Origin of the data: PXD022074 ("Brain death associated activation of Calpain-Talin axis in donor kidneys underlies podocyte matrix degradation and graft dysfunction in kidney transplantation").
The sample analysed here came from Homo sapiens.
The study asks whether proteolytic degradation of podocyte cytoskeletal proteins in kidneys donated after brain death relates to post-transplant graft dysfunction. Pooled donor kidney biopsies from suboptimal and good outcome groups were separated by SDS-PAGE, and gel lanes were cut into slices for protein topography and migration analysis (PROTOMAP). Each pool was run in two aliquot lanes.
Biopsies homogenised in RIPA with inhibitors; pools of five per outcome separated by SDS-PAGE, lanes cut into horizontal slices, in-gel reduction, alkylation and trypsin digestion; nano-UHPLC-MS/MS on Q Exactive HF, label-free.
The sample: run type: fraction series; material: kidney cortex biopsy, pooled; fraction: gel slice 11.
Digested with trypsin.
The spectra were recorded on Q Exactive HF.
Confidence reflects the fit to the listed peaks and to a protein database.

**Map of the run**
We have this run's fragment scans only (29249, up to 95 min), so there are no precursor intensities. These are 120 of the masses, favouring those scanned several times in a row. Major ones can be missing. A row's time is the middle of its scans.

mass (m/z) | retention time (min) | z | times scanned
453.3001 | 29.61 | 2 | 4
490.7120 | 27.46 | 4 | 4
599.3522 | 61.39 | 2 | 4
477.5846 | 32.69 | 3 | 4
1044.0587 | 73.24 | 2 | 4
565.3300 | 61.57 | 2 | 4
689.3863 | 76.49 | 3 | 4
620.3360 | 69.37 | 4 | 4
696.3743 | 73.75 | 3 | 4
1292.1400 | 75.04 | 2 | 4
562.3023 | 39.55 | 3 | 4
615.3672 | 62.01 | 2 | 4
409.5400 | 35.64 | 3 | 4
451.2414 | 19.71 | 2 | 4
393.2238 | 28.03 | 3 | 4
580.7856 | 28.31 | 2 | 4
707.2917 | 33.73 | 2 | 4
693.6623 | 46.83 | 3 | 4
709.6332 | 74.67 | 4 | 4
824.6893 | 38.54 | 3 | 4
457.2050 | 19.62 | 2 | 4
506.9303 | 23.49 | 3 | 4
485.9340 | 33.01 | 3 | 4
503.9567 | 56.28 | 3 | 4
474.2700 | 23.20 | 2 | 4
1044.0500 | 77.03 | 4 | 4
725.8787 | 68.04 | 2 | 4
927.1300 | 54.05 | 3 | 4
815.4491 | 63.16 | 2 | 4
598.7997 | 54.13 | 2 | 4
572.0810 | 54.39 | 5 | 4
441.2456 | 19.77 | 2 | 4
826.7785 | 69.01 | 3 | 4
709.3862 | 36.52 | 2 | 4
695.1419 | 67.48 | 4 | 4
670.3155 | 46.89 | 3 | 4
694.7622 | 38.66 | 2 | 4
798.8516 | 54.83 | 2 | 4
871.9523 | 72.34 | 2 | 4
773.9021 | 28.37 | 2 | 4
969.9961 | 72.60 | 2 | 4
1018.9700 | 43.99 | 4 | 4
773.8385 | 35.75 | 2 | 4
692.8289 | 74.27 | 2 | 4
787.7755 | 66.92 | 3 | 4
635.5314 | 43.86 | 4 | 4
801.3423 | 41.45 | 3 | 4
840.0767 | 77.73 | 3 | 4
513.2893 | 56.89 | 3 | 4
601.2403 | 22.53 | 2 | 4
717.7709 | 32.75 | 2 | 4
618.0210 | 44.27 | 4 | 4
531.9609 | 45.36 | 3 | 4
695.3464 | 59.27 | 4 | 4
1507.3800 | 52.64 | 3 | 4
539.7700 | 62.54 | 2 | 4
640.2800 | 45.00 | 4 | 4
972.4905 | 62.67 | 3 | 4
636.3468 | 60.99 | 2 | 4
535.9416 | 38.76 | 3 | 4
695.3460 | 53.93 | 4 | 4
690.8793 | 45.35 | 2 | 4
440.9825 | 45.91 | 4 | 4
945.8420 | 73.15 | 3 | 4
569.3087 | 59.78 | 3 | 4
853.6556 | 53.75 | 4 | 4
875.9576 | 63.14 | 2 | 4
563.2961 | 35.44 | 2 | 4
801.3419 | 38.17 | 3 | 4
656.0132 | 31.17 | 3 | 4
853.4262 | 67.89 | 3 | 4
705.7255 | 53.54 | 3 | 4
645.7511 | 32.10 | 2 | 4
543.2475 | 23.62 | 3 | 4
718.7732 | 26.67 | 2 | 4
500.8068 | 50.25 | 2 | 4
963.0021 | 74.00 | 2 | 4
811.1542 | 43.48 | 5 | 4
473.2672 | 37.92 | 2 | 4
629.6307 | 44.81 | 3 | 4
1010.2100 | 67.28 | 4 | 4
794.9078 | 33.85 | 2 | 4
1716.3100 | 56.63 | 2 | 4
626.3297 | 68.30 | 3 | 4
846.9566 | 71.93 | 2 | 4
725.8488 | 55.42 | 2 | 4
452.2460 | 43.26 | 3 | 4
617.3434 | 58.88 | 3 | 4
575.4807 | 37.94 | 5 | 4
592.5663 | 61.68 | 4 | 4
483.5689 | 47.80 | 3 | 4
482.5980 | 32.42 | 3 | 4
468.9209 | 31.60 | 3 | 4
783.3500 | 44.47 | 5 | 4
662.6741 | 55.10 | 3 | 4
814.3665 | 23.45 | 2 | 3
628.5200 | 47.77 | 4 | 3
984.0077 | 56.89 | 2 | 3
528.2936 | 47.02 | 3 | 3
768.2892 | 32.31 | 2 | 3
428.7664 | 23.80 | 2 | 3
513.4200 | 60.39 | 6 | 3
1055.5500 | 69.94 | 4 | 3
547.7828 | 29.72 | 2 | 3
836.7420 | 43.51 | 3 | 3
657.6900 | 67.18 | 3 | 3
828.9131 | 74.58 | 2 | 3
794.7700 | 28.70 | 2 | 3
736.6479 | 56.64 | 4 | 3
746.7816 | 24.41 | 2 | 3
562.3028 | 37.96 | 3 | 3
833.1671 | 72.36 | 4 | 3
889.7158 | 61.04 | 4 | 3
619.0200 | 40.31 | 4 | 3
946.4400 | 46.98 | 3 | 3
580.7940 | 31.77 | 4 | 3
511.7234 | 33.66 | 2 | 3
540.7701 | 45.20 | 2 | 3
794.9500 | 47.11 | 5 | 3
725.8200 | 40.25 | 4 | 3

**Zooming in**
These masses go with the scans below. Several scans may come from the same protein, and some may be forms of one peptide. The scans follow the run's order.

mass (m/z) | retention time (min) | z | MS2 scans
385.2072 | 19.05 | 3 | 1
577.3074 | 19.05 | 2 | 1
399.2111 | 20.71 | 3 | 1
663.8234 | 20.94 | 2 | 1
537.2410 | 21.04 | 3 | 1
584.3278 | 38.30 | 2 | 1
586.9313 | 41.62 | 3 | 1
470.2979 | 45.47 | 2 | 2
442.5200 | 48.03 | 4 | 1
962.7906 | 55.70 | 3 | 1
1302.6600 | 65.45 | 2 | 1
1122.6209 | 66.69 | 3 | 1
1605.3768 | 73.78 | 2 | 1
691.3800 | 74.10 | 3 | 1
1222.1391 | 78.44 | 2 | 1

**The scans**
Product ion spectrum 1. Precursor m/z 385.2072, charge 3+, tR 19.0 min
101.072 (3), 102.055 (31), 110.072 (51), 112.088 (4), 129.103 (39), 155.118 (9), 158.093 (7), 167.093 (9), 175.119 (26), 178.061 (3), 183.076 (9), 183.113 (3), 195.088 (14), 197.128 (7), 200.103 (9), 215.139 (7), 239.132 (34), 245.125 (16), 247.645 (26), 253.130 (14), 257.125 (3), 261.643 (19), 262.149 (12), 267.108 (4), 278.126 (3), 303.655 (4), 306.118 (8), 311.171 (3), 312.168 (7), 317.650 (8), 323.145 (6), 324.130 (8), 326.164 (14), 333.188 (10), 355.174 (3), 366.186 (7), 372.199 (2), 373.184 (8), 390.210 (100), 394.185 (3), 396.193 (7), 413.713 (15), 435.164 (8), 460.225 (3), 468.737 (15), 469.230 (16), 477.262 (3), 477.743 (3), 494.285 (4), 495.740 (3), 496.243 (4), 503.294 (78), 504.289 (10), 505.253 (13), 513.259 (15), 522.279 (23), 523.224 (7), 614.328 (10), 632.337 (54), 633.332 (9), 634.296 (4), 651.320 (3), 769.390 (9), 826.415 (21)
Explained peaks: 175.12 y1 | 262.15 y2 | 333.19 y3 | 390.21 y4 | 503.29 y5 | 632.34 y6 | 769.39 y7 | 826.42 y8 | 413.71 y8 2+ | 477.74 y9 2+ | 513.26 y10 2+ | 522.28 b5 | 261.64 b5 2+ | 651.32 b6 | 326.16 b6 2+ | 158.09 y1-NH3 | 245.13 y2-NH3 | 372.20 y4-H2O | 373.18 y4-NH3 | 614.33 y6-H2O | 468.74 y9-H2O 2+ | 469.23 y9-NH3 2+ | 183.11 b2-NH3 | 311.17 b3-NH3 | 505.25 b5-NH3 | 253.13 b5-NH3 2+ | 634.30 b6-NH3 | 317.65 b6-NH3 2+ | 494.29 a5 | 167.09 int(GH-CO) | 195.09 int(GH) | 200.10 int(AQ) | 257.13 int(AQG) | 267.11 int(HE) | 306.12 int(GHE-H2O) | 323.15 int(QGH) | 324.13 int(GHE) | 394.19 int(AQGH) | 101.07 imm. Q | 102.06 imm. E | 110.07 imm. H | 112.09 imm. R-NH3
Sequence: KAQGHELGASR (99%)
Source protein: Choline dehydrogenase, mitochondrial (CHDH, Q8NE62)

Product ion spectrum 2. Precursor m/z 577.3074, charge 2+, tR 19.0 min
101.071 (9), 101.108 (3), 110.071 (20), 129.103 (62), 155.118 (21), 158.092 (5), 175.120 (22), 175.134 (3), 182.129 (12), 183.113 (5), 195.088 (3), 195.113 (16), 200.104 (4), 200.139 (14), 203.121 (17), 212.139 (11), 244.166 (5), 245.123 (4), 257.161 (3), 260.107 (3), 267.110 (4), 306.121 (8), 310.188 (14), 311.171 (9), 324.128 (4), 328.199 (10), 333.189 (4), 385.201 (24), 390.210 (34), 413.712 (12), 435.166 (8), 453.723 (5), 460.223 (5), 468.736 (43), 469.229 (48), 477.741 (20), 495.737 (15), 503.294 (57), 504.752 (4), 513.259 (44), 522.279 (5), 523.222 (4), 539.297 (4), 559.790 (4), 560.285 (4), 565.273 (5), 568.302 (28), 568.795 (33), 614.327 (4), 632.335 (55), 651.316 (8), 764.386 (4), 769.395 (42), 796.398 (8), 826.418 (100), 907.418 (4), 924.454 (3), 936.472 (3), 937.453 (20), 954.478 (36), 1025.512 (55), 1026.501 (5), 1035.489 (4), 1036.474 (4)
The same neutral mass as scan 1, at another charge and at about the same time. Recurring here: that scan's y4, y5, y6, y7, y8, y8 2+, y9 2+ and y10 2+.
Explained peaks: 175.12 y1 | 333.19 y3 | 390.21 y4 | 503.29 y5 | 632.34 y6 | 769.40 y7 | 385.20 y7 2+ | 826.42 y8 | 413.71 y8 2+ | 954.48 y9 | 477.74 y9 2+ | 1025.51 y10 | 513.26 y10 2+ | 200.14 b2 | 328.20 b3 | 522.28 b5 | 651.32 b6 | 158.09 y1-NH3 | 245.12 y2-NH3 | 614.33 y6-H2O | 936.47 y9-H2O | 937.45 y9-NH3 | 468.74 y9-H2O 2+ | 469.23 y9-NH3 2+ | 504.75 y10-NH3 2+ | 182.13 b2-H2O | 183.11 b2-NH3 | 310.19 b3-H2O | 311.17 b3-NH3 | 101.11 a1 | 568.30 precursor-H2O 2+ | 568.80 precursor-NH3 2+ | 195.09 int(GH) | 200.10 int(AQ) | 267.11 int(HE) | 306.12 int(GHE-H2O) | 324.13 int(GHE) | 101.07 imm. Q | 110.07 imm. H
Sequence: KAQGHELGASR (99%)
Source protein: Choline dehydrogenase, mitochondrial (CHDH, Q8NE62)

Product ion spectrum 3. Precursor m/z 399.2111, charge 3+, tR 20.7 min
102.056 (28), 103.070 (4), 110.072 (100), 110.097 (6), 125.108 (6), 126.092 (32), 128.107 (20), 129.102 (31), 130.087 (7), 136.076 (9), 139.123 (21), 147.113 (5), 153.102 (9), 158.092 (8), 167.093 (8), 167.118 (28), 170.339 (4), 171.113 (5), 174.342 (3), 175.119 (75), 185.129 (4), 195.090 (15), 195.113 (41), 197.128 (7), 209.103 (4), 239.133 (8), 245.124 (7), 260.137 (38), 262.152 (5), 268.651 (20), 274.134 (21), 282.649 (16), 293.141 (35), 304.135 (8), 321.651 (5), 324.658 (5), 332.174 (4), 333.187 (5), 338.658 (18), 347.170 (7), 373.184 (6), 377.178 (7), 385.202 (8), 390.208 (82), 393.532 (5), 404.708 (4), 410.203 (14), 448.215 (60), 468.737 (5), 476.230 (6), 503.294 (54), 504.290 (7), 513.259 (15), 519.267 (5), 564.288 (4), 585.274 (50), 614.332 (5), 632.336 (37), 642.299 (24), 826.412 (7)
Against scan 2, this peptide measures about 42.01 Da heavier. Recurring here: scan 2's y1, y3, y4, y5, y6, y7 2+, y8 and y10 2+. Shifted by that mass: that scan's b5 to 564.29.
Explained peaks: 175.12 y1 | 262.15 y2 | 333.19 y3 | 390.21 y4 | 503.29 y5 | 632.34 y6 | 385.20 y7 2+ | 826.41 y8 | 513.26 y10 2+ | 171.11 b1 | 564.29 b5 | 282.65 b5 2+ | 347.17 b6 2+ | 158.09 y1-NH3 | 245.12 y2-NH3 | 373.18 y4-NH3 | 614.33 y6-H2O | 404.71 y8-H2O 2+ | 468.74 y9-H2O 2+ | 410.20 b4-NH3 | 274.13 b5-NH3 2+ | 338.66 b6-NH3 2+ | 393.53 precursor-NH3 3+ | 167.09 int(GH-CO) | 195.09 int(GH) | 102.06 imm. E | 110.07 imm. H
Sequence: [+42.0106]-KAQGHELGASR (90%)
Source protein: Choline dehydrogenase, mitochondrial (CHDH, Q8NE62)

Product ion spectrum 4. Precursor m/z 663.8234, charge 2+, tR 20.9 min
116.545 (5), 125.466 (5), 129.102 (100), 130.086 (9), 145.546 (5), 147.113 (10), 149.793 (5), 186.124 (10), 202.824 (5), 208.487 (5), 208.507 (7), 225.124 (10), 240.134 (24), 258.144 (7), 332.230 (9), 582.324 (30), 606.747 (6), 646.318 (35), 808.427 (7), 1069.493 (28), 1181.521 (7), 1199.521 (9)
Explained peaks: 147.11 y1 | 1069.49 y9 | 258.14 b2 | 129.10 y1-H2O | 130.09 y1-NH3 | 186.12 y2-H2O | 1181.52 y10-NH3 | 240.13 b2-H2O
Sequence: KEFEM[+15.9949]SNLQGK (60%); or something else (40%)
Source protein: Myosin-4 (MYH4, Q9Y623), if the peptide is right

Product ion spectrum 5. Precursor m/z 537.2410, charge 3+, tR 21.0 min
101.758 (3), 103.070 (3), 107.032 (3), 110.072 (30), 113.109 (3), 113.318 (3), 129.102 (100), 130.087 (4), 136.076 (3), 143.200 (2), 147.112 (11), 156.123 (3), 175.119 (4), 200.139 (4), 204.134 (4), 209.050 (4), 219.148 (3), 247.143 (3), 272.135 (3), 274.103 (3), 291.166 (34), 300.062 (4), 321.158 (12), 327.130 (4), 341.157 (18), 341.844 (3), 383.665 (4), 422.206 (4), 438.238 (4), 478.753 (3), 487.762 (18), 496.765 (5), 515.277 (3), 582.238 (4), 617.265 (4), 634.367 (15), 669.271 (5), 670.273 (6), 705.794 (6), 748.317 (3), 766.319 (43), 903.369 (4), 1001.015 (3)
Explained peaks: 147.11 y1 | 321.16 y2 | 422.21 y3 | 582.24 y4 | 669.27 y5 | 766.32 y6 | 383.67 y6 2+ | 903.37 y7 | 670.27 y11 2+ | 705.79 y12 2+ | 200.14 b2 | 129.10 y1-H2O | 130.09 y1-NH3 | 748.32 y6-H2O | 274.10 int(ADS) | 110.07 imm. H | 136.08 imm. Y
Sequence: AKADSAYHPSC[+57.0215]TC[+71.0371]K (90%)
Source protein: Choline dehydrogenase, mitochondrial (CHDH, Q8NE62)

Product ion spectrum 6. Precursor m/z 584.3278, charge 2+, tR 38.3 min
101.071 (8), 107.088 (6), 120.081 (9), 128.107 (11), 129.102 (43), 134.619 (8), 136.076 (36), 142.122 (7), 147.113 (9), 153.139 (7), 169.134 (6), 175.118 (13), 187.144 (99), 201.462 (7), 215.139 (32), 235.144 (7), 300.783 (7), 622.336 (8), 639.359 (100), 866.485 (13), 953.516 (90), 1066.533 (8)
Explained peaks: 175.12 y1 | 639.36 y6 | 866.49 y9 | 953.52 y10 | 215.14 b2 | 622.34 y6-NH3 | 187.14 a2
Sequence: TLSGGIPVNGPR (90%)
Source protein: Guanylate-binding protein 2 (GBP2, P32456)

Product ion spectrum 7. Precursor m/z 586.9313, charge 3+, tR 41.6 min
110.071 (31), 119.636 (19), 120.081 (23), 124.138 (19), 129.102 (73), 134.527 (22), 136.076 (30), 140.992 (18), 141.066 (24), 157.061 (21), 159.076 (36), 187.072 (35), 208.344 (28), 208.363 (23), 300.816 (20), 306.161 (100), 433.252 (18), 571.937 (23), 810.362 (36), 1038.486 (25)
Explained peaks: 306.16 y2 | 810.36 y6 | 1038.49 y8 | 187.07 b2 | 159.08 a2 | 136.08 imm. Y
Sequence: GENSYGLDITC[+57.0215]KDMR (90%)
Source protein: Myotubularin (MTM1, Q13496)

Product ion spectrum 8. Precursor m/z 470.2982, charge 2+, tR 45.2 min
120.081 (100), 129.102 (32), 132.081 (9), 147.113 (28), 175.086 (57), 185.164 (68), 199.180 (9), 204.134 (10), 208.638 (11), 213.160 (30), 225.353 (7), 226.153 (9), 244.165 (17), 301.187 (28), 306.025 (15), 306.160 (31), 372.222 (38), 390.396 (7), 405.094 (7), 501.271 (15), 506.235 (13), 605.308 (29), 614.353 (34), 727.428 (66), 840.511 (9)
Explained peaks: 147.11 y1 | 244.17 y2 | 301.19 y3 | 372.22 y4 | 501.27 y5 | 614.35 y6 | 727.43 y7 | 840.51 y8 | 213.16 b2 | 129.10 y1-H2O | 226.15 y2-H2O | 185.16 a2
Sequence: VLLLEAGPK (99%)
Source protein: Choline dehydrogenase, mitochondrial (CHDH, Q8NE62)

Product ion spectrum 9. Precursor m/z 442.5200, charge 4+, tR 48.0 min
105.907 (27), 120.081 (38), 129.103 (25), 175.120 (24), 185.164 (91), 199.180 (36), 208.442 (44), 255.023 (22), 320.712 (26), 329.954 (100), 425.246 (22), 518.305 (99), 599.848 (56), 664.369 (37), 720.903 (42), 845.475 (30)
Explained peaks: 175.12 y1 | 518.31 y5 | 845.48 y8 | 599.85 y12 2+ | 664.37 y13 2+ | 720.90 y14 2+ | 185.16 a2
Sequence: VLLLEAGPKDVLAGSKR via the M+1 peak (90%)
Source protein: Choline dehydrogenase, mitochondrial (CHDH, Q8NE62)

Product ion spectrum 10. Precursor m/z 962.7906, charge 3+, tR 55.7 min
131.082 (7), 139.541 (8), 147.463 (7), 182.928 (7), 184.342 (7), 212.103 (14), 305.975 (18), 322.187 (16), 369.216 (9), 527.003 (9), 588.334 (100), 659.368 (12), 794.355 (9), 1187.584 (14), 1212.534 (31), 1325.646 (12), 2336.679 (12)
Explained peaks: 322.19 y2 | 794.36 y6 | 1212.53 y10 | 1325.65 y11 | 1187.58 b11 | 131.08 a2
Sequence: SANPQDHPVIQPNYLSTETDIEDFR (60%); or something else (40%)
Source protein: Choline dehydrogenase, mitochondrial (CHDH, Q8NE62), if the peptide is right

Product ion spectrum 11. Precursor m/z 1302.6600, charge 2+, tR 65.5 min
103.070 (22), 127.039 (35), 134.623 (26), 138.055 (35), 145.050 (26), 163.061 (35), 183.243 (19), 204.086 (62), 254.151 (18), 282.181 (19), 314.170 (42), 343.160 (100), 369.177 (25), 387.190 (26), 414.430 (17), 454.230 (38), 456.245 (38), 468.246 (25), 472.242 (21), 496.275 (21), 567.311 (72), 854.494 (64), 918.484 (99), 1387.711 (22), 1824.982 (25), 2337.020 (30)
Explained peaks: 918.48 y8 | 1387.71 y13 | 314.17 b3 | 472.24 b5 | 854.49 y8-CH4SO | 454.23 b5-H2O | 567.31 b6-H2O | 387.19 int(DASI)
Sequence: VVDASIMPSMVSGNLNAPTIM[+15.9949]IAEK (60%); or something else (40%)
Source protein: Choline dehydrogenase, mitochondrial (CHDH, Q8NE62), if the peptide is right

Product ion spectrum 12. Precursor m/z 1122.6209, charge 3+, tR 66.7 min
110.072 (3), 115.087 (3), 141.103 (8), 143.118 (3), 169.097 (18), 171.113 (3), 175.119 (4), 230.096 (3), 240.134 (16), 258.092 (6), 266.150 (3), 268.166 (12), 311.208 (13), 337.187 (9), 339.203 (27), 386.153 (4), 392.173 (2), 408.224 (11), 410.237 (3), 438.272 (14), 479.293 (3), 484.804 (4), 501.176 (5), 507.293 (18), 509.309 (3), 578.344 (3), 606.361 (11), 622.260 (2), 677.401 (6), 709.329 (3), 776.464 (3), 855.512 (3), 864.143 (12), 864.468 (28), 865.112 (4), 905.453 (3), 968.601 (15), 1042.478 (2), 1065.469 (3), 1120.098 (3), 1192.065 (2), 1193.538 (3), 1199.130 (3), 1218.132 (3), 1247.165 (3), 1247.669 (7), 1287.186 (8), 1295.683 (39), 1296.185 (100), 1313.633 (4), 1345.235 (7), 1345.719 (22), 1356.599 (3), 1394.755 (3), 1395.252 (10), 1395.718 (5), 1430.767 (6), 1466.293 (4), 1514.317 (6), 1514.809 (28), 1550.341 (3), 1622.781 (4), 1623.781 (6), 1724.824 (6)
Explained peaks: 175.12 y1 | 855.51 y7 | 968.60 y8 | 484.80 y8 2+ | 1247.17 y24 2+ | 1295.68 y25 2+ | 1345.24 y26 2+ | 1394.76 y27 2+ | 1514.32 y30 2+ | 171.11 b2 | 268.17 b3 | 339.20 b4 | 507.29 b6 | 677.40 b8 | 776.46 b9 | 1287.19 y25-NH3 2+ | 143.12 a2 | 311.21 a4 | 240.13 int(APA) | 266.15 int(PAP) | 337.19 int(APAP) | 408.22 int(PAPAA) | 438.27 int(PAAVV) | 1247.67 y24 2+ 13C | 1296.19 y25 2+ 13C
Sequence: VAPAPAAVVPPTGPGMAPVPTGVFTDIPISNIRR (90%)
Source protein: Dihydrolipoyllysine-residue acetyltransferase component of pyruvate dehydrogenase complex, mitochondrial (DLAT, P10515)

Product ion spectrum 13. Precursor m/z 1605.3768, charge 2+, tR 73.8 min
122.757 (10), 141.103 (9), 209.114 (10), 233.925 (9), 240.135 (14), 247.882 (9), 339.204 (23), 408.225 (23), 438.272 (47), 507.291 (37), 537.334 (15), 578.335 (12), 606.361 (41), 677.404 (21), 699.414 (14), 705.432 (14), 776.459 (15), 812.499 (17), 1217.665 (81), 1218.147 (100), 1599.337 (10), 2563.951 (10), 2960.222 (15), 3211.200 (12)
Against scan 12, the neutral mass is about 156.10 Da lighter. The peaks in common include scan 12's b4, b6, b8 and b9. Shifted by that mass: scan 12's y7 to 699.41 (y6 here), y8 to 812.50 (y7 here).
Explained peaks: 699.41 y6 | 812.50 y7 | 1217.67 y24 2+ | 339.20 b4 | 507.29 b6 | 578.34 b7 | 677.40 b8 | 776.46 b9 | 240.14 int(APA) | 408.23 int(PAPAA) | 438.27 int(PAAVV)
Sequence: VAPAPAAVVPPTGPGMAPVPTGVFTDIPISNIR (60%); or something else (40%)
Source protein: Dihydrolipoyllysine-residue acetyltransferase component of pyruvate dehydrogenase complex, mitochondrial (DLAT, P10515), if the peptide is right

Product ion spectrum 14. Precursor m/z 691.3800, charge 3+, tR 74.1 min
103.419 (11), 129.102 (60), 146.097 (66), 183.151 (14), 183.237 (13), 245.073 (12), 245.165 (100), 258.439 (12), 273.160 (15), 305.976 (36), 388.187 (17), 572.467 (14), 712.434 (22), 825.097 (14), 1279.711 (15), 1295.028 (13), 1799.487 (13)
Explained peaks: 129.10 b2 2+ | 712.43 b7
Sequence: KKPGTSLERTPVPSAEAFR via the M+1 peak (30%); or something else (70%)
Source protein: CXXC-type zinc finger protein 4 (CXXC4, Q9H2H0), if the peptide is right

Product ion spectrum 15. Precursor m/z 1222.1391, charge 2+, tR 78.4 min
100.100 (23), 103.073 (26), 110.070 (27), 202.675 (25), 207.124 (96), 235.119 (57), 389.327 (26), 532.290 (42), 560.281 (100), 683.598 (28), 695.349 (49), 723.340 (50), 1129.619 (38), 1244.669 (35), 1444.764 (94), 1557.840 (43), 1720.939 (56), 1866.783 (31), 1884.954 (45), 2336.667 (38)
Explained peaks: 1129.62 y10 | 1244.67 y11 | 1444.76 y13 | 1557.84 y14 | 1720.94 y15 | 560.28 b5 | 723.34 b6 | 695.35 a6 | 207.12 int(PH-CO) | 235.12 int(PH) | 110.07 imm. H
Sequence: [-17.0265]-QTIPHYYLSIDVNMGEVLLVR (90%)
Source protein: Dihydrolipoyllysine-residue acetyltransferase component of pyruvate dehydrogenase complex, mitochondrial (DLAT, P10515)

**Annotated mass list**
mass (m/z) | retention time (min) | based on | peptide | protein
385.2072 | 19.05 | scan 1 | KAQGHELGASR | CHDH
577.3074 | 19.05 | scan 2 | KAQGHELGASR | CHDH
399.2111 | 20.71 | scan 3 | [+42.0106]-KAQGHELGASR | CHDH
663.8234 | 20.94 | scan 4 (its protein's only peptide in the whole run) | KEFEM[+15.9949]SNLQGK (uncertain) | MYH4, if the peptide is right (rests on one peptide)
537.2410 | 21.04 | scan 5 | AKADSAYHPSC[+57.0215]TC[+71.0371]K | CHDH
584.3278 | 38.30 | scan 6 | TLSGGIPVNGPR | GBP2
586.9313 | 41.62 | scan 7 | GENSYGLDITC[+57.0215]KDMR | MTM1
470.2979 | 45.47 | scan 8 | VLLLEAGPK | CHDH
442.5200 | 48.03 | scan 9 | VLLLEAGPKDVLAGSKR via the M+1 peak | CHDH
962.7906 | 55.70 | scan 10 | SANPQDHPVIQPNYLSTETDIEDFR (uncertain) | CHDH, if the peptide is right
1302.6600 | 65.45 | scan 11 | VVDASIMPSMVSGNLNAPTIM[+15.9949]IAEK (uncertain) | CHDH, if the peptide is right
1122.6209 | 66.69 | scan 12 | VAPAPAAVVPPTGPGMAPVPTGVFTDIPISNIRR | DLAT
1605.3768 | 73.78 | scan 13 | VAPAPAAVVPPTGPGMAPVPTGVFTDIPISNIR (uncertain) | DLAT, if the peptide is right
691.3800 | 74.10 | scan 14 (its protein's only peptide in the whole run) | KKPGTSLERTPVPSAEAFR via the M+1 peak (only a guess) | CXXC4, if the peptide is right (rests on one peptide)
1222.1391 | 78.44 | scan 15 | [-17.0265]-QTIPHYYLSIDVNMGEVLLVR | DLAT

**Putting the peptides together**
- Scans 1, 2, 3, 5, 8 and 9: 4 peptides of Choline dehydrogenase, mitochondrial (CHDH, Q8NE62). These scans cover residues 67-83, 169-179 and 504-517 of its 594 residues. Scans 10 and 11 may belong here too.
- Scans 12 and 15: 2 peptides of Dihydrolipoyllysine-residue acetyltransferase component of pyruvate dehydrogenase complex, mitochondrial (DLAT, P10515). These scans cover residues 397-430 and 441-461 of its 647 residues. Scan 13 may belong here too.